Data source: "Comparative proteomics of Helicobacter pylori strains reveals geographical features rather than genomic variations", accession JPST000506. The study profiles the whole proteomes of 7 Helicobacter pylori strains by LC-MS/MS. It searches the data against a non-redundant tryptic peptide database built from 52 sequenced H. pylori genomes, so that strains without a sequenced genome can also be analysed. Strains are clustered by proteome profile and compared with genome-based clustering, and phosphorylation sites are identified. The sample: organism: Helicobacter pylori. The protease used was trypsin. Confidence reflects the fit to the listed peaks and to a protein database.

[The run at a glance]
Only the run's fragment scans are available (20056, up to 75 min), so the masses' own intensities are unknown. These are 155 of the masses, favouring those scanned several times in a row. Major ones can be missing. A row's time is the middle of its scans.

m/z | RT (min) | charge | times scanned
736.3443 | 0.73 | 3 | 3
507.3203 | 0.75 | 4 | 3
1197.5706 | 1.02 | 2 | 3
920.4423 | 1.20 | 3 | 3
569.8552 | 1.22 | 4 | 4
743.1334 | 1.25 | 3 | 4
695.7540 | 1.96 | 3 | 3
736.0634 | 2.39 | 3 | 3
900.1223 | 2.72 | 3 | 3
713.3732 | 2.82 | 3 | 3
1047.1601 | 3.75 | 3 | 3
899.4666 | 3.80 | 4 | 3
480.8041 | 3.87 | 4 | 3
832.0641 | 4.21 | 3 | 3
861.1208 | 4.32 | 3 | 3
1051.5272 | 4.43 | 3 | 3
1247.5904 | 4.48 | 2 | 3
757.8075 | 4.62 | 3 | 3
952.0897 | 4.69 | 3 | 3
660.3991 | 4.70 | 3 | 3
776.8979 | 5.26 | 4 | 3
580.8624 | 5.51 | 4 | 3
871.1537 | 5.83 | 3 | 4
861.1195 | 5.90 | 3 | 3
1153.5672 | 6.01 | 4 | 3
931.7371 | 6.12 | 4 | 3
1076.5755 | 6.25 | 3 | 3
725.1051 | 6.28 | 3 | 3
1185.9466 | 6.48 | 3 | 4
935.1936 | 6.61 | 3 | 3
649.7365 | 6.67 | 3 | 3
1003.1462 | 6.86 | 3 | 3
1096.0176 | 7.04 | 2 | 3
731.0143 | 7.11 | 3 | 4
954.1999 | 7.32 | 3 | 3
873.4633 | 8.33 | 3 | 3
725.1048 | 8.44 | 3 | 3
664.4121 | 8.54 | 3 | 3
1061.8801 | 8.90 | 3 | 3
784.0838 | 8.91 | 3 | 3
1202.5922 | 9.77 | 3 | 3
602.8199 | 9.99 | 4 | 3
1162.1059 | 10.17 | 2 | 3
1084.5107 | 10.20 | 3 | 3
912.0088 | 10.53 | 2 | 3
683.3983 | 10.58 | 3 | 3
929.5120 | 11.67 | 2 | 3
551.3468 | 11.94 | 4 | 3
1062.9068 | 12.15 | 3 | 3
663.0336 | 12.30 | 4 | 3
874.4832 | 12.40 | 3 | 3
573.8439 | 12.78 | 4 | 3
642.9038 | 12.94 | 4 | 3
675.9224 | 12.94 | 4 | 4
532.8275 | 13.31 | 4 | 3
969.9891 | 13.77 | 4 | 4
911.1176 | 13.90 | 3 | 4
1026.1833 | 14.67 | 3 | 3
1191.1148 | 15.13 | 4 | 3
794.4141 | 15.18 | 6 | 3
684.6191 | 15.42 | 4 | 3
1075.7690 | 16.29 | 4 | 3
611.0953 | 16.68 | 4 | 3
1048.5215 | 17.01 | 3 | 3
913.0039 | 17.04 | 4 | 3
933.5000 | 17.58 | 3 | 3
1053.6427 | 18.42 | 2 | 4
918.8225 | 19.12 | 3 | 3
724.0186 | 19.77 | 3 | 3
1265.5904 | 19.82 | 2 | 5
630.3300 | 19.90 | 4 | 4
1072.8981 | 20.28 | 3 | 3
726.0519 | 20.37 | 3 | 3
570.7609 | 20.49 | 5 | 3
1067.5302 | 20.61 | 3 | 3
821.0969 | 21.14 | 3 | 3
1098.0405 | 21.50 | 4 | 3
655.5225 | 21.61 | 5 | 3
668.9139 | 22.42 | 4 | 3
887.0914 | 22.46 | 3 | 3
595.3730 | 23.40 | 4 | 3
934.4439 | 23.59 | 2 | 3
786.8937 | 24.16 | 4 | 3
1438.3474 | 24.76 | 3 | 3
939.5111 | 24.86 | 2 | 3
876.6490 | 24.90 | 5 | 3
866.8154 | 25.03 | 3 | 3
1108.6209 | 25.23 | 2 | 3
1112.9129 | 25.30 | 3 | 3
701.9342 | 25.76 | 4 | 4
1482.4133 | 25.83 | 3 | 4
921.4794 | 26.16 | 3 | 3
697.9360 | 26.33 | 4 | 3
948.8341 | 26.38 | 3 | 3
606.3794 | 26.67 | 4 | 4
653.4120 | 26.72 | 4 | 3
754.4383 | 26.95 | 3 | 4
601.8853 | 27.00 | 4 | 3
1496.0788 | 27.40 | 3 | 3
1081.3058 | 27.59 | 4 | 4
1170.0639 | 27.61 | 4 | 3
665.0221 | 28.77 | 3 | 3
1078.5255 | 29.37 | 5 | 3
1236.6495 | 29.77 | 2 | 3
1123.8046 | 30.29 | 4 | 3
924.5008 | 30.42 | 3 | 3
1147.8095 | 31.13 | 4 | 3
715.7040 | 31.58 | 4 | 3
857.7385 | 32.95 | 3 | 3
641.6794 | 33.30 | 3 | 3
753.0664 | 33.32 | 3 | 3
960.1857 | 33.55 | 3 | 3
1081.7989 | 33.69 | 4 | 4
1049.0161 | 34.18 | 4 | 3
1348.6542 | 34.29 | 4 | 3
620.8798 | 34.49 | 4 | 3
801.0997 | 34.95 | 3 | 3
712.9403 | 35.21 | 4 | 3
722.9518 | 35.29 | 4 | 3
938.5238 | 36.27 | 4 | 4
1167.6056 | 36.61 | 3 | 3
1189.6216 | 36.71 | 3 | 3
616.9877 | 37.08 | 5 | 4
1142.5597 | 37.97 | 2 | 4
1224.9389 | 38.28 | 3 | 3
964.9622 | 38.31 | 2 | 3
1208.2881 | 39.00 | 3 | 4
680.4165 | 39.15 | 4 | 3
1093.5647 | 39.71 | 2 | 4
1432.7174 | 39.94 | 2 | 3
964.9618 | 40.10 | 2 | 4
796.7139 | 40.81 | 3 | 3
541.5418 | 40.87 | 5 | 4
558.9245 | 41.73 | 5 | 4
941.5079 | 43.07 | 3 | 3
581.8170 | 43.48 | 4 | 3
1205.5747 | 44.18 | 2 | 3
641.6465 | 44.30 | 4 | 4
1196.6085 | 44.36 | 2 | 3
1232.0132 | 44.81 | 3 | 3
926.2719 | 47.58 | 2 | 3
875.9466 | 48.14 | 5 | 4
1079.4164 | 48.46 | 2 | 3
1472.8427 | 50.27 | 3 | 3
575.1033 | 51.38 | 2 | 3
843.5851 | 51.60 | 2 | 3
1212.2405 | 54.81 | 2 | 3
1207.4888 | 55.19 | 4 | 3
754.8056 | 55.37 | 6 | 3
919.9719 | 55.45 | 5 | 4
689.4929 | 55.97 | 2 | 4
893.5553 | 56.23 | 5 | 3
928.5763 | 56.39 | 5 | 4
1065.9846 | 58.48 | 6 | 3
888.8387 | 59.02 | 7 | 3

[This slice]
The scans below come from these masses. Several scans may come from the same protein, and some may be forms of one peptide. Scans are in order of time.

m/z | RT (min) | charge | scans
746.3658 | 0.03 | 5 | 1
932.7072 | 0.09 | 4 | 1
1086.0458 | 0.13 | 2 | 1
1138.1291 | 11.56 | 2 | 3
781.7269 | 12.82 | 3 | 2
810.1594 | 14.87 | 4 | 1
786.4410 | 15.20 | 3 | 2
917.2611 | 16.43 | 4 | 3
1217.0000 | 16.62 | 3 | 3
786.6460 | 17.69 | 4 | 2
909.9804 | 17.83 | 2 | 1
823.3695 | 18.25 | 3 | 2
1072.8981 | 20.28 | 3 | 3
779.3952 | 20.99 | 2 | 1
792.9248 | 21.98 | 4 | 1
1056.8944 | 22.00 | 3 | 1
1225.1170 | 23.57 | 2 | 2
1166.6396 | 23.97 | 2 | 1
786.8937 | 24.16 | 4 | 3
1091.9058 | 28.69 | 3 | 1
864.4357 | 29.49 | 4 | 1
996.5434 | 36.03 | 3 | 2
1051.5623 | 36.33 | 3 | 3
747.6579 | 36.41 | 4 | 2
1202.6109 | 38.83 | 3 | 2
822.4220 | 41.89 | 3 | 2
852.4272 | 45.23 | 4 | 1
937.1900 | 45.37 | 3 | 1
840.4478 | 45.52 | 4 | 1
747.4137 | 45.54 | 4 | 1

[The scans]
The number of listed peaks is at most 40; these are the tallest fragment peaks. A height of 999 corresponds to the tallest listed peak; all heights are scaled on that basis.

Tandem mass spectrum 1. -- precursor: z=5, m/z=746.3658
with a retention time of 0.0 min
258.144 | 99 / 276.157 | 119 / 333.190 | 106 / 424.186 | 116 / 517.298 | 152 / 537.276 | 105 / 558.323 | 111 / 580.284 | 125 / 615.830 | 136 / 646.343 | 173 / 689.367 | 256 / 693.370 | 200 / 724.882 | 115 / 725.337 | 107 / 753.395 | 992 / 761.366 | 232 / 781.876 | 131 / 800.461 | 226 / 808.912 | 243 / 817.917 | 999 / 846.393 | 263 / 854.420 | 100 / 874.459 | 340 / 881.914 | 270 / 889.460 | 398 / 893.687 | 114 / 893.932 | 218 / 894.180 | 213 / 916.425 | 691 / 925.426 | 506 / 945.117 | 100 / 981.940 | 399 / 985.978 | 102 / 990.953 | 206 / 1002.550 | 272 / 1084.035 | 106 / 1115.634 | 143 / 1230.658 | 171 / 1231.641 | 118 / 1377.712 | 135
Ranking:
1. GVSAHQITTGEAC[Carbamidomethyl]HLEASMIEGAFDLLKDEGALEK | confident, 99%
Source protein: Hydrogenase/urease maturation factor HypB (hypB, Q9ZKU8)
Explained peaks: 276.157 is y2 | 517.298 is y5 | 646.343 is y6 | 761.366 is y7 | 889.460 is y8 | 1002.550 is y9 | 1115.634 is y10 | 558.323 is y10²⁺ | 1230.658 is y11 | 615.830 is y11²⁺ | 1377.712 is y12 | 689.367 is y12²⁺ | 724.882 is y13²⁺ | 753.395 is y14²⁺ | 817.917 is y15²⁺ | 874.459 is y16²⁺ | 945.117 is y26³⁺ | 580.284 is b6 | 693.370 is b7 | 725.337 is b14²⁺ | 781.876 is b15²⁺ | 846.393 is b16²⁺ | 881.914 is b17²⁺ | 925.426 is b18²⁺ | 990.953 is b19²⁺ | 258.144 is y2-H2O | 808.912 is y15-H2O²⁺ | 916.425 is b18-H2O²⁺ | 981.940 is b19-H2O²⁺

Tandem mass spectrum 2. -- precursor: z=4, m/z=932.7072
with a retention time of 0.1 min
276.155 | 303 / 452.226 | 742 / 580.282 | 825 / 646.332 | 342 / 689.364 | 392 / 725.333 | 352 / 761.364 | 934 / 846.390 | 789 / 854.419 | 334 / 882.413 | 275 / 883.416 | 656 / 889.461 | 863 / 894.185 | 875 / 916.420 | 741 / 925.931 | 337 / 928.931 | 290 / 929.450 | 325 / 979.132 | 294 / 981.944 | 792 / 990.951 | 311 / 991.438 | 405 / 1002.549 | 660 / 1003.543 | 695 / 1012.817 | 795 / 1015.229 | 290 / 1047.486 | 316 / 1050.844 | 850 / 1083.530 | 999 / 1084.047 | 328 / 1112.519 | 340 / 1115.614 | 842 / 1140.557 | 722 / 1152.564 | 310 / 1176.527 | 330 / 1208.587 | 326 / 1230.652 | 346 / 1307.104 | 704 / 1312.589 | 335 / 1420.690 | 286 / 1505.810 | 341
The same neutral mass as scan 1, at another charge and at about the same time. Shared peaks include that scan's y2, y6, y7, y8, y9, y10, y11 and y12²⁺.
Ranking:
1. GVSAHQITTGEAC[Carbamidomethyl]HLEASMIEGAFDLLKDEGALEK | confident, 99%
Source protein: Hydrogenase/urease maturation factor HypB (hypB, Q9ZKU8)
Explained peaks: 276.155 is y2 | 646.332 is y6 | 761.364 is y7 | 889.461 is y8 | 1002.549 is y9 | 1115.614 is y10 | 1230.652 is y11 | 689.364 is y12²⁺ | 1083.530 is y20²⁺ | 1208.587 is y22²⁺ | 452.226 is b5 | 580.282 is b6 | 1152.564 is b12 | 1312.589 is b13 | 725.333 is b14²⁺ | 846.390 is b16²⁺ | 990.951 is b19²⁺ | 1047.486 is b20²⁺ | 1307.104 is b25²⁺ | 916.420 is b18-H2O²⁺ | 981.944 is b19-H2O²⁺

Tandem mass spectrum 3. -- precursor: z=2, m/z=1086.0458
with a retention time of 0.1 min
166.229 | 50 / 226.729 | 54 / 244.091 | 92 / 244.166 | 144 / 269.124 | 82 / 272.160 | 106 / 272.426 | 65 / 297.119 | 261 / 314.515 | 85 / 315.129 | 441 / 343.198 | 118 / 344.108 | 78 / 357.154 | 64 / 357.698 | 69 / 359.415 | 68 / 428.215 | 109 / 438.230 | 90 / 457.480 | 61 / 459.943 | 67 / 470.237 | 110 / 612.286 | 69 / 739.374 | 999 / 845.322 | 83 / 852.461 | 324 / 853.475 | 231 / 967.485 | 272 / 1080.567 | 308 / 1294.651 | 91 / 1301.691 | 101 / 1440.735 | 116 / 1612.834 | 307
Ranking:
1. ENALMATFNVIDLPGFGYAK | confident, 99%
Source protein: Probable GTP-binding protein EngB (engB, A0A7K1NZ81)
Explained peaks: 438.230 is y4 | 739.374 is y7 | 852.461 is y8 | 967.485 is y9 | 1080.567 is y10 | 1440.735 is y13 | 1612.834 is y15 | 244.091 is b2 | 315.129 is b3 | 428.215 is b4 | 297.119 is b3-H2O | 612.286 is b6-H2O

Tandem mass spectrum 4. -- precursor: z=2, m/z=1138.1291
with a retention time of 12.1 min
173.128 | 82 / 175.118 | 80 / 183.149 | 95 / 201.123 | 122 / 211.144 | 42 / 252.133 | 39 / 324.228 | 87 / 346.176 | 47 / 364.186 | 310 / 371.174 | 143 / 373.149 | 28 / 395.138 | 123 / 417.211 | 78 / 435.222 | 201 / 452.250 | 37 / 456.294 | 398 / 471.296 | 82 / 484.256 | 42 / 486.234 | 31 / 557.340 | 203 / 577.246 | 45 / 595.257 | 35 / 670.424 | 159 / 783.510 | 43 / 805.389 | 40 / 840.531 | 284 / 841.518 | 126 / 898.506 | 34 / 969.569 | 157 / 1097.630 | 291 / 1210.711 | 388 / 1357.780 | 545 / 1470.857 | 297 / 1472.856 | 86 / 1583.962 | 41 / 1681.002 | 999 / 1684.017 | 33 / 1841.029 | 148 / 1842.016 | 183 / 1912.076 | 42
Ranking:
1. SIYAC[Carbamidomethyl]PILFLQEGILTPIAR | confident, 99%
Source protein: CTP synthase (pyrG, Q9ZM99)
Explained peaks: 175.118 is y1 | 456.294 is y4 | 557.340 is y5 | 670.424 is y6 | 783.510 is y7 | 840.531 is y8 | 969.569 is y9 | 1097.630 is y10 | 1210.711 is y11 | 1357.780 is y12 | 1470.857 is y13 | 1583.962 is y14 | 1681.002 is y15 | 1841.029 is y16 | 1912.076 is y17 | 201.123 is b2 | 364.186 is b3 | 435.222 is b4 | 595.257 is b5 | 805.389 is b7 | 346.176 is b3-H2O | 417.211 is b4-H2O | 577.246 is b5-H2O | 173.128 is a2 | 183.149 is internal PI-CO | 211.144 is internal PI | 324.228 is internal PIL | 371.174 is internal C[Carbamidomethyl]PI | 395.138 is internal YAC[Carbamidomethyl] | 471.296 is internal PILF | 484.256 is internal C[Carbamidomethyl]PIL | 1842.016 is y16 M+1

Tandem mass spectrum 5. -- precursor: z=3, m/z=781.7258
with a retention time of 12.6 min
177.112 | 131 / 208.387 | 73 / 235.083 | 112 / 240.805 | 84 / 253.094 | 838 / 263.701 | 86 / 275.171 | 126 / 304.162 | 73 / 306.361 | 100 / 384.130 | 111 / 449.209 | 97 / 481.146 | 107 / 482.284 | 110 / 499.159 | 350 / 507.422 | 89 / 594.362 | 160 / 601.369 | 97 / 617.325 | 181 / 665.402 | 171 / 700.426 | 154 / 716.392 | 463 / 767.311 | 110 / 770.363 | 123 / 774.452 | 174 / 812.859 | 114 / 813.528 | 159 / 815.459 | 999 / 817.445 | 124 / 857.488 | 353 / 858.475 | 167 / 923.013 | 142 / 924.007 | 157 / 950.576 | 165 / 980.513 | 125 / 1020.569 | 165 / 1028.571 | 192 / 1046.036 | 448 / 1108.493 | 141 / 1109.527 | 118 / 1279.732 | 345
Ranking:
1. DHMDMPSLHSLEHLVAEIIR | probable, 90%
Source protein: S-ribosylhomocysteine lyase (luxS, O24931)
Explained peaks: 601.369 is y5 | 700.426 is y6 | 813.528 is y7 | 950.576 is y8 | 1279.732 is y11 | 857.488 is y15²⁺ | 923.013 is y16²⁺ | 980.513 is y17²⁺ | 1046.036 is y18²⁺ | 253.094 is b2 | 384.130 is b3 | 499.159 is b4 | 235.083 is b2-H2O | 481.146 is b4-H2O

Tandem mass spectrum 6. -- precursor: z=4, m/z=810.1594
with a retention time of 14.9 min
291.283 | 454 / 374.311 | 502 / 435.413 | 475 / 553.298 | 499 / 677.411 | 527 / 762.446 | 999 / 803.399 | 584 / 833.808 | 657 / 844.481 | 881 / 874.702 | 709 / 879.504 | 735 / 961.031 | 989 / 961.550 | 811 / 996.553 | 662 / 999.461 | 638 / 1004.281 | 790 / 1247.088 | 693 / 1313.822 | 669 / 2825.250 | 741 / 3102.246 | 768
Ranking:
1. LDYTSSTSNNYAYAYAVETLLNLEIPRR | possible, 60%
2. none of these | possible, 40%
Source protein: NADH-quinone oxidoreductase subunit D (nuoD, Q9ZJW4), if the peptide is right
Explained peaks: 762.446 is y13²⁺ | 879.504 is y15²⁺ | 961.031 is y16²⁺ | 996.553 is y17²⁺

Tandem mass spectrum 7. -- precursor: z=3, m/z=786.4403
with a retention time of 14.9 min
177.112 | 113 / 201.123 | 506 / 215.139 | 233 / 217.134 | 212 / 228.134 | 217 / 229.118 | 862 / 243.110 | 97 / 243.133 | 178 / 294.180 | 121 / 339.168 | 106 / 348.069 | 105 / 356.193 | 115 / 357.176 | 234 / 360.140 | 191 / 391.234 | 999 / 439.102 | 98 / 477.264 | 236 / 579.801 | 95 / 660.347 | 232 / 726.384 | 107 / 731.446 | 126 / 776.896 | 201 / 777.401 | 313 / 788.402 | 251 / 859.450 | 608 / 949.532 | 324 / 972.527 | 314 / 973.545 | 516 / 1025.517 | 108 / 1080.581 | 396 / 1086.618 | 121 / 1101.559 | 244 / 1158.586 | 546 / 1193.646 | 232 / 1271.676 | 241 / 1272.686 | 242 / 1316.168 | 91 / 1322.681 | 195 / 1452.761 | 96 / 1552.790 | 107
Ranking:
1. VFYHLQAIEGLLNQLNIPFK | confident, 99%
Source protein: Purine-nucleoside phosphorylase (HGK51_01895, A0ABD7CBY2)
Explained peaks: 294.180 is y2 | 391.234 is y3 | 731.446 is y6 | 973.545 is y8 | 1086.618 is y9 | 660.347 is b5 | 788.402 is b6 | 859.450 is b7 | 972.527 is b8 | 1101.559 is b9 | 1158.586 is b10 | 579.801 is b10²⁺ | 1271.676 is b11 | 215.139 is internal IE-CO | 228.134 is internal LN | 243.110 is internal NQ | 243.133 is internal IE | 356.193 is internal LNQ | 1272.686 is b11 M+1

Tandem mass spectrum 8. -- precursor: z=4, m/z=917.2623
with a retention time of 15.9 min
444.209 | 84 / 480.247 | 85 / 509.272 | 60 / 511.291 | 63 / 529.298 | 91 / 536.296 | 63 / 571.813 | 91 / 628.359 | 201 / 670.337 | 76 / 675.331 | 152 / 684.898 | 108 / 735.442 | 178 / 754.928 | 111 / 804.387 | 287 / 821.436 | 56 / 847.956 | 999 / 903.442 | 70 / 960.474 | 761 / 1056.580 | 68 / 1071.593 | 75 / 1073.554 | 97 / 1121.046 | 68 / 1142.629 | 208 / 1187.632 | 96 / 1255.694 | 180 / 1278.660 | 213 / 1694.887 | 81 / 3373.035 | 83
Ranking:
1. SIQSLKPSMVALITGLSEVP[Oxidation]PAGSVLIGVENDSIAR isolated at M+1 | possible, 45%
2. SIQSLKPSMVALITGLSEVPP[Oxidation]AGSVLIGVENDSIAR isolated at M+1 | possible, 45%
Source protein: a variant or close relative of Translation initiation factor IF-2 (infB, P55972)
Explained peaks (first sequence): 675.331 is y6 | 804.387 is y7 | 903.442 is y8 | 960.474 is y9 | 1073.554 is y10 | 529.298 is b5 | 1071.593 is b10 | 536.296 is b10²⁺ | 1142.629 is b11 | 571.813 is b11²⁺ | 1255.694 is b12 | 628.359 is b12²⁺ | 684.898 is b13²⁺ | 511.291 is b5-H2O | 754.928 is b15-H2O²⁺

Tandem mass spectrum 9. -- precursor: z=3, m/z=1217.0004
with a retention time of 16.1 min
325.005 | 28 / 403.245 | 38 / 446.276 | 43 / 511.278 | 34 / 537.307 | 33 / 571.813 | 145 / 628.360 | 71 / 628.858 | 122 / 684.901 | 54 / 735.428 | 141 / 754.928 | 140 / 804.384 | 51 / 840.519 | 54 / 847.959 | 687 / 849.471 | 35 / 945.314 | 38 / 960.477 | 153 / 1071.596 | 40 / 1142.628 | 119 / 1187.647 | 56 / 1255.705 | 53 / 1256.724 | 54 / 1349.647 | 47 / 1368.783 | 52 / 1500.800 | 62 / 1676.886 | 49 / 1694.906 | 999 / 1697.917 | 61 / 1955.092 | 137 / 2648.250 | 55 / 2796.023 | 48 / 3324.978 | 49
Ranking:
1. SIQSLKPSMVALITGLSEVPPAGSVLIGVENDSIAR | probable, 90%
Source protein: a variant or close relative of Translation initiation factor IF-2 (infB, P55972)
Explained peaks: 446.276 is y4 | 804.384 is y7 | 960.477 is y9 | 1500.800 is y15 | 1694.906 is y17 | 847.959 is y17²⁺ | 1071.596 is b10 | 1142.628 is b11 | 571.813 is b11²⁺ | 1255.705 is b12 | 628.360 is b12²⁺ | 1368.783 is b13 | 684.901 is b13²⁺ | 735.428 is b14²⁺ | 1955.092 is b19 | 1676.886 is y17-H2O | 511.278 is b5-H2O | 754.928 is b15-H2O²⁺

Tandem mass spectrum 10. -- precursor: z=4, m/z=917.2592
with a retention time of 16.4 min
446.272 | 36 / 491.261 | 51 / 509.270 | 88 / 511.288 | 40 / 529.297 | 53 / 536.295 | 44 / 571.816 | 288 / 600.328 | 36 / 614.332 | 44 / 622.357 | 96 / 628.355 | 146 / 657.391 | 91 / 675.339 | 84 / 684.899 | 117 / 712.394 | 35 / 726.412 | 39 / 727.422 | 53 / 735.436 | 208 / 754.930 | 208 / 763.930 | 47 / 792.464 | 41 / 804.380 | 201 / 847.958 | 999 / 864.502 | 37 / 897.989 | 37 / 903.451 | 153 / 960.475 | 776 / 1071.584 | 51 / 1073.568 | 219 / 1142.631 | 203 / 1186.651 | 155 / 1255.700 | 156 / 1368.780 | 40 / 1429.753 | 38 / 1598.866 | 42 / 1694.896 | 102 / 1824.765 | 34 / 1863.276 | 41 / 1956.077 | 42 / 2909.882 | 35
Ranking:
1. SIQSLKPSMVALITGLSEVP[Oxidation]PAGSVLIGVENDSIAR isolated at M+1 | possible, 45%
2. SIQSLKPSMVALITGLSEVPP[Oxidation]AGSVLIGVENDSIAR isolated at M+1 | possible, 45%
Source protein: a variant or close relative of Translation initiation factor IF-2 (infB, P55972)
Explained peaks (first sequence): 446.272 is y4 | 675.339 is y6 | 804.380 is y7 | 903.451 is y8 | 960.475 is y9 | 1073.568 is y10 | 1186.651 is y11 | 1429.753 is y14 | 529.297 is b5 | 657.391 is b6 | 1071.584 is b10 | 536.295 is b10²⁺ | 1142.631 is b11 | 571.816 is b11²⁺ | 1255.700 is b12 | 628.355 is b12²⁺ | 1368.780 is b13 | 684.899 is b13²⁺ | 763.930 is b15²⁺ | 511.288 is b5-H2O | 726.412 is b14-H2O²⁺ | 754.930 is b15-H2O²⁺

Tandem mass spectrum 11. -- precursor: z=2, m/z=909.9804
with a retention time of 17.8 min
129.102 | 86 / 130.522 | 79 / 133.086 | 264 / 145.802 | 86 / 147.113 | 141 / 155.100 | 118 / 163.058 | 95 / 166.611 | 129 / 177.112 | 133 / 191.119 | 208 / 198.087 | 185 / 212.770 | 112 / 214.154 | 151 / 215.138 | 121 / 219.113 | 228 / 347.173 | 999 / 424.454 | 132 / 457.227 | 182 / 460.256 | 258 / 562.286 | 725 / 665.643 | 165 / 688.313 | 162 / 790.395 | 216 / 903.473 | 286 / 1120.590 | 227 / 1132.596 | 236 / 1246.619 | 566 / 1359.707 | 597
Ranking:
1. AFQIIDDLLDITQDAK | confident, 99%
Source protein: Polyprenyl synthetase family protein (HG562_01460, A0AAE7TS47)
Explained peaks: 147.113 is y1 | 562.286 is y5 | 790.395 is y7 | 903.473 is y8 | 1246.619 is y11 | 1359.707 is y12 | 219.113 is b2 | 347.173 is b3 | 460.256 is b4 | 129.102 is y1-H2O | 191.119 is a2 | 215.138 is internal IT | 457.227 is internal IIDD

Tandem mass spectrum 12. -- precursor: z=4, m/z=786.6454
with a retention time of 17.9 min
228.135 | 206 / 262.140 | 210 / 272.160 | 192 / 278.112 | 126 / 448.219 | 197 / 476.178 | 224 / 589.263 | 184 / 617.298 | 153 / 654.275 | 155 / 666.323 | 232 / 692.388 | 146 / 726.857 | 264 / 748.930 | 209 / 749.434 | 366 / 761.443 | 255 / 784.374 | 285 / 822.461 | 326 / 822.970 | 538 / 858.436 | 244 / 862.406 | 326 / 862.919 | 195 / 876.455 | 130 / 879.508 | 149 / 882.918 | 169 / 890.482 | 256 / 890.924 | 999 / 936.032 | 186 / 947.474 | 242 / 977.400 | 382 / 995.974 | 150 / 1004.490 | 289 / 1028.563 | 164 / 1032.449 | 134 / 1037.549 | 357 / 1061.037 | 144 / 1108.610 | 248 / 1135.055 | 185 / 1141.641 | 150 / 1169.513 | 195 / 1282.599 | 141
Ranking:
1. VATLTDFGAFLNLGGVDGLLHNHDAFWDK | confident, 99%
Source protein: Small ribosomal subunit protein bS1 (rpsA, P56008)
Explained peaks: 262.140 is y2 | 448.219 is y3 | 666.323 is y5 | 1032.449 is y8 | 1169.513 is y9 | 1282.599 is y10 | 726.857 is y12²⁺ | 784.374 is y13²⁺ | 862.406 is y15²⁺ | 890.924 is y16²⁺ | 947.474 is y17²⁺ | 1004.490 is y18²⁺ | 1061.037 is y19²⁺ | 272.160 is b3 | 876.455 is b9 | 995.974 is y18-NH3²⁺ | 858.436 is b9-H2O | 228.135 is internal LN

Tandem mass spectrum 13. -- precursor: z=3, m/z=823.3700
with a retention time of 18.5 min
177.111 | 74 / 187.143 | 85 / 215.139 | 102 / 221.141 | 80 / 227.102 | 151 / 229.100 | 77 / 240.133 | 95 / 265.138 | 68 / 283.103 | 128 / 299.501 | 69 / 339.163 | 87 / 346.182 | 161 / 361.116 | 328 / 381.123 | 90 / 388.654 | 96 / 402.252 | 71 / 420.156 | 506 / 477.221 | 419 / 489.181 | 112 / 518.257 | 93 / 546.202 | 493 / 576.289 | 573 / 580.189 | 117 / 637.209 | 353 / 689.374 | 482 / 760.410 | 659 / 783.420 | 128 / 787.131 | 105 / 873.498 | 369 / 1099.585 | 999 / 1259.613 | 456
Ranking:
1. C[Pyro-carbamidomethyl]IYC[Carbamidomethyl]GLC[Carbamidomethyl]AEVC[Carbamidomethyl]PELAIVMGNR | likely, 70%
2. none of these | unlikely, 30%
Source protein: NADH-quinone oxidoreductase subunit I (nuoI, Q9ZJV9), if the peptide is right
Explained peaks: 346.182 is y3 | 477.221 is y4 | 576.289 is y5 | 689.374 is y6 | 760.410 is y7 | 873.498 is y8 | 1099.585 is y10 | 1259.613 is y11 | 420.156 is b3 | 580.189 is b4 | 637.209 is b5 | 229.100 is a2 | 227.102 is internal PE | 361.116 is internal C[Carbamidomethyl]AE | 381.123 is internal YC[Carbamidomethyl]G

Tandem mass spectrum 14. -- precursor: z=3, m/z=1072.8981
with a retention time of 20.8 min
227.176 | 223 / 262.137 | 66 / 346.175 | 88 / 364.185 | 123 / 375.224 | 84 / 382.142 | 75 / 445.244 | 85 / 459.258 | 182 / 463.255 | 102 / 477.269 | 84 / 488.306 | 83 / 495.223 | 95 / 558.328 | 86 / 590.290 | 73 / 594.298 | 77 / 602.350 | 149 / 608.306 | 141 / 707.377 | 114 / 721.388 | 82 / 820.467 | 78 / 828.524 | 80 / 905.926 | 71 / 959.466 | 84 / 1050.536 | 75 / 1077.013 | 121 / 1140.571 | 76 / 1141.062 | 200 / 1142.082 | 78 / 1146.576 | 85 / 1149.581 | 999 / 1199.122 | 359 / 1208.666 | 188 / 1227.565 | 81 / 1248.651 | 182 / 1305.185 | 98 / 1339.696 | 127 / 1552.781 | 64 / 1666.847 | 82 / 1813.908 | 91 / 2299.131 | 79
Ranking:
1. LLMSYLVVPTTANFNNVMHGGELLNLLDK | confident, 99%
Source protein: Protein VdlD (vdlD, P0A0Q7)
Explained peaks: 262.137 is y2 | 375.224 is y3 | 488.306 is y4 | 602.350 is y5 | 828.524 is y7 | 1208.666 is y11 | 1339.696 is y12 | 1666.847 is y15 | 1813.908 is y16 | 1050.536 is y19²⁺ | 1149.581 is y21²⁺ | 1199.122 is y22²⁺ | 1248.651 is y23²⁺ | 1305.185 is y24²⁺ | 227.176 is b2 | 445.244 is b4 | 608.306 is b5 | 721.388 is b6 | 820.467 is b7 | 1140.571 is y21-H2O²⁺ | 1141.062 is y21-NH3²⁺ | 590.290 is b5-H2O | 346.175 is internal SYL-H2O | 364.185 is internal SYL | 382.142 is internal MSY | 463.255 is internal SYLV | 495.223 is internal LMSY

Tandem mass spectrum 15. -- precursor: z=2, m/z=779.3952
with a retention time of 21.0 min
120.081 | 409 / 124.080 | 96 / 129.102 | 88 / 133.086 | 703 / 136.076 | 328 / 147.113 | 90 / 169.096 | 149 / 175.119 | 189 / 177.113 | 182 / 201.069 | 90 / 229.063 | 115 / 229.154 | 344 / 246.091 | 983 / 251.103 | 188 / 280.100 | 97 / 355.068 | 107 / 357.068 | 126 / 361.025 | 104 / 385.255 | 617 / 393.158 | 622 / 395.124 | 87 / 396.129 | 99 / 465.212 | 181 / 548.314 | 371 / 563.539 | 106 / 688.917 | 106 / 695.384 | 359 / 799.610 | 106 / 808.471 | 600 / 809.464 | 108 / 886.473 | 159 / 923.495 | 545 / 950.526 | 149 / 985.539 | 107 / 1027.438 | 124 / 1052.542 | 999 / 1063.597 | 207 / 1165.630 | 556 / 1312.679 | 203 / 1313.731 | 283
Ranking:
1. MNFLEDLFYPLR | confident, 99%
Source protein: Coenzyme A biosynthesis bifunctional protein CoaBC (coaBC, A0ABD7CDD0)
Explained peaks: 175.119 is y1 | 385.255 is y3 | 548.314 is y4 | 695.384 is y5 | 808.471 is y6 | 923.495 is y7 | 1052.542 is y8 | 1165.630 is y9 | 1312.679 is y10 | 246.091 is b2 | 393.158 is b3 | 229.063 is b2-NH3 | 120.081 is imm(F) | 136.076 is imm(Y)

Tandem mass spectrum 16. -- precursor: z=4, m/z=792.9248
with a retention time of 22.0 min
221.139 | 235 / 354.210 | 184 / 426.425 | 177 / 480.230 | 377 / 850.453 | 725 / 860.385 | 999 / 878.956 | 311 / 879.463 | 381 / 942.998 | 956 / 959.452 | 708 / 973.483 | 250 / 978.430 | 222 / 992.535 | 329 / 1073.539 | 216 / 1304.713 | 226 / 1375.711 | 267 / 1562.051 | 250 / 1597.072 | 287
Ranking:
1. M[Oxidation]NQEILDVLIVGAGPGGIATAVEC[Carbamidomethyl]EIAGVKK | probable, 90%
Source protein: Pyridine nucleotide-disulfide oxidoreductase (B0X41_06280, A0AB36KC76)
Explained peaks: 1304.713 is y12 | 1375.711 is y13 | 850.453 is y17²⁺ | 878.956 is y18²⁺ | 942.998 is y20²⁺ | 992.535 is y21²⁺ | 860.385 is b7 | 959.452 is b8 | 879.463 is y18²⁺ M+1

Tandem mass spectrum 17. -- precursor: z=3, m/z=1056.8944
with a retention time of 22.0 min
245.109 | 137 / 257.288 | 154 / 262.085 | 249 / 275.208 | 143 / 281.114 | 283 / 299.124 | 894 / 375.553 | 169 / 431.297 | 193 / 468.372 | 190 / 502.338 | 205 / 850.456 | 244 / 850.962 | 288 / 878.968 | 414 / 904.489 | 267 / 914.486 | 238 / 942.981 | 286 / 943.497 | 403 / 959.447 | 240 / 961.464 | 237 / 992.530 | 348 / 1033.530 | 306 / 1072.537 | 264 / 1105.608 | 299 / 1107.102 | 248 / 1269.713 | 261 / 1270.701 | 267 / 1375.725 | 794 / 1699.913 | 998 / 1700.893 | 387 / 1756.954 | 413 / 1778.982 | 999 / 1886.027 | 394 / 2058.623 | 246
Same neutral mass as scan 16, at another charge and at about the same time. Shared peaks include that scan's b8, y13, y17²⁺, y18²⁺, y20²⁺ and y21²⁺.
Ranking:
1. M[Oxidation]NQEILDVLIVGAGPGGIATAVEC[Carbamidomethyl]EIAGVKK | probable, 90%
Source protein: Pyridine nucleotide-disulfide oxidoreductase (B0X41_06280, A0AB36KC76)
Explained peaks: 275.208 is y2 | 431.297 is y4 | 502.338 is y5 | 904.489 is y8 | 1033.530 is y9 | 1375.725 is y13 | 1699.913 is y17 | 850.456 is y17²⁺ | 1756.954 is y18 | 878.968 is y18²⁺ | 914.486 is y19²⁺ | 942.981 is y20²⁺ | 992.530 is y21²⁺ | 1105.608 is y23²⁺ | 262.085 is b2 | 959.447 is b8 | 1072.537 is b9 | 850.962 is y17²⁺ M+1

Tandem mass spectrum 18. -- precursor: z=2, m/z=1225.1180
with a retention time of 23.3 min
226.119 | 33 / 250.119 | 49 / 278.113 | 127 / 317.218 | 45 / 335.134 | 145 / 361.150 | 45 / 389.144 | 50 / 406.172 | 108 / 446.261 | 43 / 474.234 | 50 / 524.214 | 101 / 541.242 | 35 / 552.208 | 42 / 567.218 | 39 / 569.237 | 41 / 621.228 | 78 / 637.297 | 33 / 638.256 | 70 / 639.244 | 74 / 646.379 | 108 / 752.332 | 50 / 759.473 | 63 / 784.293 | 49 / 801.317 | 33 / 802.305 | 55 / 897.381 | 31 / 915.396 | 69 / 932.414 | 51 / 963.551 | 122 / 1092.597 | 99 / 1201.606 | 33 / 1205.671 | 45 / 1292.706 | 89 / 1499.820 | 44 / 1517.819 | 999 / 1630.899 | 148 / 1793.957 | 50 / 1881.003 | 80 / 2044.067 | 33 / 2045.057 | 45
Ranking:
1. NYGAYSYLPQSIEGFLSLEGLK | confident, 99%
Source protein: Demethylmenaquinone methyltransferase (menG, O26017)
Explained peaks: 317.218 is y3 | 446.261 is y4 | 646.379 is y6 | 963.551 is y9 | 1092.597 is y10 | 1205.671 is y11 | 1292.706 is y12 | 1517.819 is y14 | 1630.899 is y15 | 1793.957 is y16 | 1881.003 is y17 | 2044.067 is y18 | 278.113 is b2 | 335.134 is b3 | 406.172 is b4 | 569.237 is b5 | 932.414 is b8 | 1499.820 is y14-H2O | 389.144 is b4-NH3 | 552.208 is b5-NH3 | 638.256 is b6-H2O | 639.244 is b6-NH3 | 801.317 is b7-H2O | 802.305 is b7-NH3 | 915.396 is b8-NH3 | 250.119 is a2 | 541.242 is a5 | 226.119 is internal PQ | 2045.057 is y18 M+1

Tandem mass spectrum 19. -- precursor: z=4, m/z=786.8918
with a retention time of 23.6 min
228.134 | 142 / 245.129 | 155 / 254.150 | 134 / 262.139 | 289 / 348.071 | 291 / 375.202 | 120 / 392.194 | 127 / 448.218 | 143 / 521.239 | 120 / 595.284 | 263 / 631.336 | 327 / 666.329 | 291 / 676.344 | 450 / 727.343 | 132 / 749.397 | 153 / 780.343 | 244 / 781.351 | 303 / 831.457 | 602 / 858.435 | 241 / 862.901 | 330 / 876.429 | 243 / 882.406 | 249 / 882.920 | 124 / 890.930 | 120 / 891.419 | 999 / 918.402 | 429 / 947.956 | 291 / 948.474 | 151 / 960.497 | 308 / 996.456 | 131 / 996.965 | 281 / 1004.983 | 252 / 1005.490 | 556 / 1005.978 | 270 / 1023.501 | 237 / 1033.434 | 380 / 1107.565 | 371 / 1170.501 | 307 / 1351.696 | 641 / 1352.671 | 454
Compared with scan 12, this peptide measures about 0.99 Da heavier. Recurring here: scan 12's y2, y3 and y5. Shifted by that mass, divided by the ion's charge: that scan's y8 to 1033.434, y9 to 1170.501, y12²⁺ to 727.343, y15²⁺ to 862.901, y16²⁺ to 891.419.
Ranking:
1. VATLTDFGAFLNLGGVDGLLHN[Deamidated]HDAFWDK | confident, 98%
Source protein: Small ribosomal subunit protein bS1 (rpsA, P56008)
Explained peaks: 262.139 is y2 | 448.218 is y3 | 595.284 is y4 | 666.329 is y5 | 781.351 is y6 | 918.402 is y7 | 1033.434 is y8 | 1170.501 is y9 | 727.343 is y12²⁺ | 862.901 is y15²⁺ | 891.419 is y16²⁺ | 947.956 is y17²⁺ | 1004.983 is y18²⁺ | 1023.501 is b10 | 882.406 is y16-H2O²⁺ | 996.456 is y18-NH3²⁺ | 254.150 is b3-H2O | 858.435 is b9-H2O | 1005.490 is b10-H2O | 228.134 is internal LN | 375.202 is internal FLN | 996.965 is y18-NH3²⁺ M+1

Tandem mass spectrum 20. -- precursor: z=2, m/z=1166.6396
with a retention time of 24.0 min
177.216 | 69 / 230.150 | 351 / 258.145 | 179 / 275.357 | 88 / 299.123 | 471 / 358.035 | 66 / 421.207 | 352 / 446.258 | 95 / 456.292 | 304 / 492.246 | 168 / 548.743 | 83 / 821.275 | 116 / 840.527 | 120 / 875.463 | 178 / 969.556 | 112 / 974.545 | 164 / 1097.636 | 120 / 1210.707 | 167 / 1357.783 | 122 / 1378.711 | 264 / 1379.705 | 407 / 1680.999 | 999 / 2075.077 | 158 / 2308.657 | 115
Compared with scan 4, this peptide measures about 57.02 Da heavier. Recurring here: scan 4's y4, y8, y9, y10, y11, y12 and y15. Shifted by that mass: that scan's b2 to 258.145, b3 to 421.207, b4 to 492.246.
Ranking:
1. [Carbamidomethyl]-SIYAC[Carbamidomethyl]PILFLQEGILTPIAR | likely, 70%
2. none of these | unlikely, 30%
Source protein: CTP synthase (pyrG, Q9ZM99), if the peptide is right
Explained peaks: 456.292 is y4 | 840.527 is y8 | 969.556 is y9 | 1097.636 is y10 | 1210.707 is y11 | 1357.783 is y12 | 1680.999 is y15 | 258.145 is b2 | 421.207 is b3 | 492.246 is b4 | 230.150 is a2

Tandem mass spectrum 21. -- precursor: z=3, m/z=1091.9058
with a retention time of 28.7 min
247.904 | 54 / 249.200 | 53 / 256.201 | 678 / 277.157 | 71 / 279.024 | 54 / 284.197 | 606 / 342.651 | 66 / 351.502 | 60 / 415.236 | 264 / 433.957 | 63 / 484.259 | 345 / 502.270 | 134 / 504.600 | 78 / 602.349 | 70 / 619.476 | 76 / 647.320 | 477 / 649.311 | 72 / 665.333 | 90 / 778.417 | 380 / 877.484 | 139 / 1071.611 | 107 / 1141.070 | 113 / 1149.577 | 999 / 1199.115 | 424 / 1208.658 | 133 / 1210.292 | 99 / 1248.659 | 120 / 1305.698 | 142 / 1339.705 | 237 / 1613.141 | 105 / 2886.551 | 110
Ranking:
1. [Carbamidomethyl]-LLMSYLVVPTTANFNNVMHGGELLNLLDK | possible, 40%
2. none of these | possible, 60%
Source protein: Protein VdlD (vdlD, P0A0Q7), if the peptide is right
Explained peaks: 602.349 is y5 | 1071.611 is y10 | 1208.658 is y11 | 1339.705 is y12 | 1149.577 is y21²⁺ | 1199.115 is y22²⁺ | 1248.659 is y23²⁺ | 284.197 is b2 | 415.236 is b3 | 502.270 is b4 | 665.333 is b5 | 778.417 is b6 | 877.484 is b7 | 1141.070 is y21-NH3²⁺ | 484.259 is b4-H2O | 647.320 is b5-H2O | 256.201 is a2 | 277.157 is internal YL

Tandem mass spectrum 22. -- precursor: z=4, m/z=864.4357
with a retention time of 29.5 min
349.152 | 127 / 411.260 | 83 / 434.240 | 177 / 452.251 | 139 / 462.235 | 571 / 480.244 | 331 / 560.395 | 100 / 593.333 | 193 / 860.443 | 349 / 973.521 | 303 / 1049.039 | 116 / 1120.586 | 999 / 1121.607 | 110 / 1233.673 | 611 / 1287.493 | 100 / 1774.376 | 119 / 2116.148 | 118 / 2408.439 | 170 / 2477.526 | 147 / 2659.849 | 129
Ranking: unidentified

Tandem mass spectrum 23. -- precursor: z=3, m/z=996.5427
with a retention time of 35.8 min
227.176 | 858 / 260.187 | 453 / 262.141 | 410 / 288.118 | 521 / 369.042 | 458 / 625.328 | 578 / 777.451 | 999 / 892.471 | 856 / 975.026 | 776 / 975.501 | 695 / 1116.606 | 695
Ranking:
1. ILEASELLAVAIQHEIDHLN[Deamidated]GVLFVDK | possible, 60%
2. none of these | possible, 40%
Source protein: Peptide deformylase (def, Q9ZL51), if the peptide is right
Explained peaks: 262.141 is y2 | 777.451 is y7 | 892.471 is y8 | 1116.606 is y20²⁺ | 227.176 is b2 | 288.118 is internal EAS

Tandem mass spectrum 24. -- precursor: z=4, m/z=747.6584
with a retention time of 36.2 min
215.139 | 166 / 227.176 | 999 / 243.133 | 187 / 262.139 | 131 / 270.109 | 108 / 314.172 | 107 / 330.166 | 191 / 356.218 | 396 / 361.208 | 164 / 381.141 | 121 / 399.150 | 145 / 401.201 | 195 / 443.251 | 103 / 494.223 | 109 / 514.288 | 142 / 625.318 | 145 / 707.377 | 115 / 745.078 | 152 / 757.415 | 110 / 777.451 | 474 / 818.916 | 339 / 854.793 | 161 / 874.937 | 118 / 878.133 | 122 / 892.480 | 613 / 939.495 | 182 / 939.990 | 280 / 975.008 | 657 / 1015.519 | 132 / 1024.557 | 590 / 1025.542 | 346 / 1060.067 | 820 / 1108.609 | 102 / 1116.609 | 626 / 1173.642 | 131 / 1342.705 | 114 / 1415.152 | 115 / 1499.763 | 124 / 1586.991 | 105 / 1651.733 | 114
Ranking:
1. ILEASELLAVAIQHEIDHLN[Deamidated]GVLFVDK | confident, 99%
Source protein: Peptide deformylase (def, Q9ZL51)
Explained peaks: 262.139 is y2 | 361.208 is y3 | 777.451 is y7 | 892.480 is y8 | 1499.763 is y13 | 818.916 is y14²⁺ | 939.495 is y16²⁺ | 975.008 is y17²⁺ | 1024.557 is y18²⁺ | 1060.067 is y19²⁺ | 1116.609 is y20²⁺ | 878.133 is y24³⁺ | 227.176 is b2 | 356.218 is b3 | 514.288 is b5 | 625.318 is b6-H2O | 215.139 is internal LE-CO | 243.133 is internal LE | 314.172 is internal LEA | 330.166 is internal SEL | 401.201 is internal LEAS | 443.251 is internal SELL | 939.990 is y16²⁺ M+1

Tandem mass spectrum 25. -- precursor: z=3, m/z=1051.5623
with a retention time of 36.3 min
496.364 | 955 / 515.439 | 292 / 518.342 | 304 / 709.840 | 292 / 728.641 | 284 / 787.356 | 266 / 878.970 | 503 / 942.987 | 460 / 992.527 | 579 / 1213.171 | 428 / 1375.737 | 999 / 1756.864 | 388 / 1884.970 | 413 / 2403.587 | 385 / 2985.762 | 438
Against scan 17, the neutral mass is about 16.00 Da lighter. Recurring here: that scan's y13, y18²⁺, y20²⁺ and y21²⁺.
Ranking:
1. MNQEILDVLIVGAGPGGIATAVEC[Carbamidomethyl]EIAGVKK | possible, 60%
2. none of these | possible, 40%
Source protein: Pyridine nucleotide-disulfide oxidoreductase (B0X41_06280, A0AB36KC76), if the peptide is right
Explained peaks: 1375.737 is y13 | 878.970 is y18²⁺ | 1884.970 is y20 | 942.987 is y20²⁺ | 992.527 is y21²⁺

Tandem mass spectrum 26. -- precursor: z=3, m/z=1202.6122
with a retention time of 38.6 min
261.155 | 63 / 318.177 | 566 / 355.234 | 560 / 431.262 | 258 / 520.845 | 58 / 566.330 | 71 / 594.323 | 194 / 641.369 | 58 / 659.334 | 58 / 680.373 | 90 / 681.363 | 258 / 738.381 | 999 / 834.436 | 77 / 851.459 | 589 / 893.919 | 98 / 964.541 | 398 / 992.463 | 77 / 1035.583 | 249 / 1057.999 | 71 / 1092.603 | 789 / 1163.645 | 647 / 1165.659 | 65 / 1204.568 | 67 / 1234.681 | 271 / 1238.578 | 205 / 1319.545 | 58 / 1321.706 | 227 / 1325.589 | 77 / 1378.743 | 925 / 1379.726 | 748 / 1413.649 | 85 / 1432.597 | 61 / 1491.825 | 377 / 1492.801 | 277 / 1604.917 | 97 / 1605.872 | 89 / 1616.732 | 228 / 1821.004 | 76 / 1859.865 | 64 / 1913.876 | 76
Ranking:
1. LIQPNNGGGGSNESSGFGLGSAILGSAAGAILGSYIGNK | confident, 99%
Source protein: a variant or close relative of UPF0323 lipoprotein HP_0232 (HP_0232, O25018)
Explained peaks: 261.155 is y2 | 318.177 is y3 | 431.262 is y4 | 594.323 is y5 | 681.363 is y6 | 738.381 is y7 | 851.459 is y8 | 964.541 is y9 | 1035.583 is y10 | 1092.603 is y11 | 1163.645 is y12 | 1234.681 is y13 | 1321.706 is y14 | 1378.743 is y15 | 1491.825 is y16 | 1604.917 is y17 | 355.234 is b3 | 566.330 is b5 | 680.373 is b6 | 1238.578 is b13 | 1325.589 is b14 | 1616.732 is b17 | 834.436 is y8-NH3 | 1913.876 is b21-NH3

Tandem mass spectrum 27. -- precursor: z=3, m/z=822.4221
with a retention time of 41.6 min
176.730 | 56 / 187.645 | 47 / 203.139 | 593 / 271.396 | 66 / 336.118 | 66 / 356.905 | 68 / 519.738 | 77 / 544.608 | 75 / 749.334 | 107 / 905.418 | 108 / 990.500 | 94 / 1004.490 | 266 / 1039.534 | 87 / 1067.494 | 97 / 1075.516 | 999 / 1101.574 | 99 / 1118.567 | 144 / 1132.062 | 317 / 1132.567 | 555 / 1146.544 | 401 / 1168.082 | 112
Ranking:
1. N[Deamidated]GYLYHGVVAAFAESLRENGIAL | probable, 85%
2. none of these | unlikely, 15%
Source protein: Large ribosomal subunit protein uL18 (rplR, P56043)
Explained peaks: 203.139 is y2 | 1101.574 is y10 | 336.118 is b3 | 749.334 is b6 | 905.418 is b8 | 1004.490 is b9 | 1075.516 is b10 | 1146.544 is b11 | 1132.062 is b21²⁺ | 1118.567 is a11 | 1132.567 is b21²⁺ M+1

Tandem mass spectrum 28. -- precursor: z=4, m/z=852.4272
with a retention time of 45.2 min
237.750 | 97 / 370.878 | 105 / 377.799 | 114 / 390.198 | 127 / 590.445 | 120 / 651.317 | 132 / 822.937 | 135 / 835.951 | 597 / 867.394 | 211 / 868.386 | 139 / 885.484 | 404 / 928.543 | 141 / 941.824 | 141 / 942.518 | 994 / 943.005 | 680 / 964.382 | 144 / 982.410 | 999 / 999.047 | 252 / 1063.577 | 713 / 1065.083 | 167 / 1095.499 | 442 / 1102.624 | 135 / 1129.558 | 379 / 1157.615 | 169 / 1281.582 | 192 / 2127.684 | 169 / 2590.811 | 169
Ranking:
1. SLIEALIHAGAHLDTQVNIEWLDSENFNEK | probable, 90%
Source protein: CTP synthase (pyrG, Q9ZM99)
Explained peaks: 390.198 is y3 | 651.317 is y5 | 867.394 is y7 | 982.410 is y8 | 1095.499 is y9 | 1281.582 is y10 | 835.951 is b16²⁺ | 885.484 is b17²⁺ | 942.518 is b18²⁺ | 999.047 is b19²⁺ | 1063.577 is b20²⁺ | 964.382 is y8-H2O

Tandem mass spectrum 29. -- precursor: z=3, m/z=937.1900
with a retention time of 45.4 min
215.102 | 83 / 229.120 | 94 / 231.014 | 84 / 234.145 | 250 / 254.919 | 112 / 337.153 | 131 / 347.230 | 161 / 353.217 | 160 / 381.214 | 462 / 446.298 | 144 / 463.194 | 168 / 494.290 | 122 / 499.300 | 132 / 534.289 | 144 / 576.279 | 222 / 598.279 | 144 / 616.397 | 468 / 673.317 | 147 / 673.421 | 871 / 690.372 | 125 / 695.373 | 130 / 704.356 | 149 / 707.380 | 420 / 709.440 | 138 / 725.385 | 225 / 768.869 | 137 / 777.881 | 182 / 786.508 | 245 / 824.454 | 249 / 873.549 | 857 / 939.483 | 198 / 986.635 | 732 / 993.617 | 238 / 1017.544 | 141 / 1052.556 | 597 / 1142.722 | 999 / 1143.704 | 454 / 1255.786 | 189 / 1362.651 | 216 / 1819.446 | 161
Ranking:
1. EPQGSLIVDIGGGTTEIGVISLGGLVISK | possible, 50%
2. EPQGSLIVDIGGGTTEIGVISLGGLVLSK | possible, 50%
Source protein: Cell shape-determining protein MreB (mreB, A0A2A6WC03)
Explained peaks (first sequence): 234.145 is y2 | 347.230 is y3 | 446.298 is y4 | 616.397 is y6 | 673.421 is y7 | 786.508 is y8 | 873.549 is y9 | 986.635 is y10 | 1142.722 is y12 | 1255.786 is y13 | 725.385 is b7 | 824.454 is b8 | 939.483 is b9 | 1052.556 is b10 | 337.153 is b3-H2O | 707.380 is b7-H2O | 215.102 is internal VD | 229.120 is internal DI

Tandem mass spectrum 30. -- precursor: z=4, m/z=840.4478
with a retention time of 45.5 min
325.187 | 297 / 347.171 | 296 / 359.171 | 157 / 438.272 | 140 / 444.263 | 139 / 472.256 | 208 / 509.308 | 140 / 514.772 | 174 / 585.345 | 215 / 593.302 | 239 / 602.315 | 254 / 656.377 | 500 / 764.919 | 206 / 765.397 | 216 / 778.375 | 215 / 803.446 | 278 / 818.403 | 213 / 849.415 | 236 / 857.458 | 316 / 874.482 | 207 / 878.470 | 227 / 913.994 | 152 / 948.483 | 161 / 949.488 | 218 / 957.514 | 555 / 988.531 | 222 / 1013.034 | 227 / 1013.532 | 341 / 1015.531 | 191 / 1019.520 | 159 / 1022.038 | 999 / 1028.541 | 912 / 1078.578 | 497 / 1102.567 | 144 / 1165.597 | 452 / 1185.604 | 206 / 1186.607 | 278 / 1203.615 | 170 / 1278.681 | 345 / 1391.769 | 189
Ranking:
1. FPNLLAFANNTIESINAHLLHPIEEYHLK | probable, 90%
2. PFNLLAFANNTIESINAHLLHPIEEYHLK | unlikely, 10%
Source protein: Purine-nucleoside phosphorylase (HGK51_01895, A0ABD7CBY2)
Explained peaks (first sequence): 818.403 is y6 | 1028.541 is y8 | 514.772 is y8²⁺ | 1165.597 is y9 | 1278.681 is y10 | 1391.769 is y11 | 764.919 is y12²⁺ | 857.458 is y14²⁺ | 913.994 is y15²⁺ | 957.514 is y16²⁺ | 1022.038 is y17²⁺ | 1078.578 is y18²⁺ | 359.171 is b3 | 472.256 is b4 | 585.345 is b5 | 656.377 is b6 | 803.446 is b7 | 874.482 is b8 | 988.531 is b9 | 1102.567 is b10 | 1203.615 is b11 | 1013.034 is y17-H2O²⁺ | 1013.532 is y17-NH3²⁺ | 1185.604 is b11-H2O | 444.263 is a4 | 325.187 is internal PNL | 438.272 is internal PNLL | 509.308 is internal PNLLA | 1186.607 is b11-H2O M+1
Likely co-fragmented peptide: AQFVPLPVSVSVEFAVAATDC[Carbamidomethyl]IAK (3+), giving 347.171 is b3 | 778.375 is y7 | 849.415 is y8 | 948.483 is y9 | 1019.520 is y10

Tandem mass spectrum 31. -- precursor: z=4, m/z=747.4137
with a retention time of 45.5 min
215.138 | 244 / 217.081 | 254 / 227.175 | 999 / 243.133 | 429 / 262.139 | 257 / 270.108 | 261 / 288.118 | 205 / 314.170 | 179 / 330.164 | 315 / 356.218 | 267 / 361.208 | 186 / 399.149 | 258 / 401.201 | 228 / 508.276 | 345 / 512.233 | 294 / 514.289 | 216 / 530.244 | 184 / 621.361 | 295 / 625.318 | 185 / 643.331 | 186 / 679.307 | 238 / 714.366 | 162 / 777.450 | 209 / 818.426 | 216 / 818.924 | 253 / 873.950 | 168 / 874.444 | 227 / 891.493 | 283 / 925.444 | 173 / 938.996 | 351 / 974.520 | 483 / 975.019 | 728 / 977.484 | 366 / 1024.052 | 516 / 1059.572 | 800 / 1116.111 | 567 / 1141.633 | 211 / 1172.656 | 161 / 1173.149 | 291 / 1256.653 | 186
Relative to scan 24, the neutral mass is about 0.98 Da lighter. Shared peaks include scan 24's b2, b3, b5, y2, y3 and y7. Moved by the same mass, divided by the ion's charge: scan 24's y8 to 891.493, y14²⁺ to 818.426, y16²⁺ to 938.996, y17²⁺ to 974.520, y18²⁺ to 1024.052.
Ranking:
1. ILEASELLAVAIQHEIDHLNGVLFVDK | confident, 99%
Source protein: Peptide deformylase (def, Q9ZL51)
Explained peaks: 262.139 is y2 | 361.208 is y3 | 508.276 is y4 | 621.361 is y5 | 777.450 is y7 | 891.493 is y8 | 1141.633 is y10 | 1256.653 is y11 | 818.426 is y14²⁺ | 938.996 is y16²⁺ | 974.520 is y17²⁺ | 1024.052 is y18²⁺ | 1059.572 is y19²⁺ | 1116.111 is y20²⁺ | 1172.656 is y21²⁺ | 227.175 is b2 | 356.218 is b3 | 514.289 is b5 | 643.331 is b6 | 873.950 is y15-NH3²⁺ | 625.318 is b6-H2O | 215.138 is internal LE-CO | 217.081 is internal SE | 243.133 is internal LE | 270.108 is internal EAS-H2O | 288.118 is internal EAS | 314.170 is internal LEA | 330.164 is internal SEL | 401.201 is internal LEAS | 818.924 is y14²⁺ M+1 | 874.444 is y15-NH3²⁺ M+1 | 975.019 is y17²⁺ M+1 | 1173.149 is y21²⁺ M+1

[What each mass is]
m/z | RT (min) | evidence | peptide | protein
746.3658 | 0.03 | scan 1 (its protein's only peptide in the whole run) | GVSAHQITTGEAC[Carbamidomethyl]HLEASMIEGAFDLLKDEGALEK | hypB (rests on one peptide)
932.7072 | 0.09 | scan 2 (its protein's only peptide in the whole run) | GVSAHQITTGEAC[Carbamidomethyl]HLEASMIEGAFDLLKDEGALEK | hypB (rests on one peptide)
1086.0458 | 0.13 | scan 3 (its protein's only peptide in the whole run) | ENALMATFNVIDLPGFGYAK | engB (rests on one peptide)
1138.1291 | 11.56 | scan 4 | SIYAC[Carbamidomethyl]PILFLQEGILTPIAR | pyrG
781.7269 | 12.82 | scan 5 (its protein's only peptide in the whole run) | DHMDMPSLHSLEHLVAEIIR | luxS (rests on one peptide)
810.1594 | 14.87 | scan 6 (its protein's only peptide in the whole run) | LDYTSSTSNNYAYAYAVETLLNLEIPRR (uncertain) | nuoD, if the peptide is right (rests on one peptide)
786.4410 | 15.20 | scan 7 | VFYHLQAIEGLLNQLNIPFK | Purine-nucleoside phosphorylase (A0ABD7CBY2)
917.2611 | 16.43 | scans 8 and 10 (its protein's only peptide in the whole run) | SIQSLKPSMVALITGLSEVP[Oxidation]PAGSVLIGVENDSIAR isolated at M+1 (site uncertain) | a variant or close relative of infB (rests on one peptide)
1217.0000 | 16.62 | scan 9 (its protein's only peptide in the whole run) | SIQSLKPSMVALITGLSEVPPAGSVLIGVENDSIAR | a variant or close relative of infB (rests on one peptide)
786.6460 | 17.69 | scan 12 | VATLTDFGAFLNLGGVDGLLHNHDAFWDK | rpsA
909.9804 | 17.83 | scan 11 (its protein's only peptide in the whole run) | AFQIIDDLLDITQDAK | Polyprenyl synthetase family protein (A0AAE7TS47) (rests on one peptide)
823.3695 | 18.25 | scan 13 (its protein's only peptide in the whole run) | C[Pyro-carbamidomethyl]IYC[Carbamidomethyl]GLC[Carbamidomethyl]AEVC[Carbamidomethyl]PELAIVMGNR (uncertain) | nuoI, if the peptide is right (rests on one peptide)
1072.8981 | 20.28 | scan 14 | LLMSYLVVPTTANFNNVMHGGELLNLLDK | vdlD
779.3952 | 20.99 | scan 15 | MNFLEDLFYPLR | coaBC
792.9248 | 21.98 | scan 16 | M[Oxidation]NQEILDVLIVGAGPGGIATAVEC[Carbamidomethyl]EIAGVKK | Pyridine nucleotide-disulfide oxidoreductase (A0AB36KC76)
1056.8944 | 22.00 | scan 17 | M[Oxidation]NQEILDVLIVGAGPGGIATAVEC[Carbamidomethyl]EIAGVKK | Pyridine nucleotide-disulfide oxidoreductase (A0AB36KC76)
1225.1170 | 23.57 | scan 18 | NYGAYSYLPQSIEGFLSLEGLK | menG
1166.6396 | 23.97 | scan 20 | [Carbamidomethyl]-SIYAC[Carbamidomethyl]PILFLQEGILTPIAR (uncertain) | pyrG, if the peptide is right
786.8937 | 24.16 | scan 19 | VATLTDFGAFLNLGGVDGLLHN[Deamidated]HDAFWDK | rpsA
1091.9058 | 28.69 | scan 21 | [Carbamidomethyl]-LLMSYLVVPTTANFNNVMHGGELLNLLDK (only a guess) | vdlD, if the peptide is right
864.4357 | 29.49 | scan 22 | no label | -
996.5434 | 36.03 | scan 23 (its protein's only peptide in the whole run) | ILEASELLAVAIQHEIDHLN[Deamidated]GVLFVDK (uncertain) | def, if the peptide is right (rests on one peptide)
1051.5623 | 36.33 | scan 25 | MNQEILDVLIVGAGPGGIATAVEC[Carbamidomethyl]EIAGVKK (uncertain) | Pyridine nucleotide-disulfide oxidoreductase (A0AB36KC76), if the peptide is right
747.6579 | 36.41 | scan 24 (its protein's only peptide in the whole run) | ILEASELLAVAIQHEIDHLN[Deamidated]GVLFVDK | def (rests on one peptide)
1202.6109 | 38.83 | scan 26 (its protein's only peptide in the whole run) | LIQPNNGGGGSNESSGFGLGSAILGSAAGAILGSYIGNK | a variant or close relative of HP_0232 (rests on one peptide)
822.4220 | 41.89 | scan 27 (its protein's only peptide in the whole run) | N[Deamidated]GYLYHGVVAAFAESLRENGIAL | rplR (rests on one peptide)
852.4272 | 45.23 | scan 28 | SLIEALIHAGAHLDTQVNIEWLDSENFNEK | pyrG
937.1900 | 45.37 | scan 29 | EPQGSLIVDIGGGTTEIGVISLGGLVISK (I or L uncertain) | mreB
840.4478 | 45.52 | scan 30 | FPNLLAFANNTIESINAHLLHPIEEYHLK | Purine-nucleoside phosphorylase (A0ABD7CBY2)
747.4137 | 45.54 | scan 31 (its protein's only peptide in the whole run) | ILEASELLAVAIQHEIDHLNGVLFVDK | def (rests on one peptide)

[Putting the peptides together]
- Scans 4 and 28: 2 peptides of CTP synthase (pyrG, Q9ZM99). These scans cover residues 244-263 and 308-337 of its 538 residues. Scan 20 may belong here too.
- Scans 7 and 30: 2 peptides of Purine-nucleoside phosphorylase (HGK51_01895, A0ABD7CBY2). These scans cover residues 164-192 and 233-252 of its 438 residues.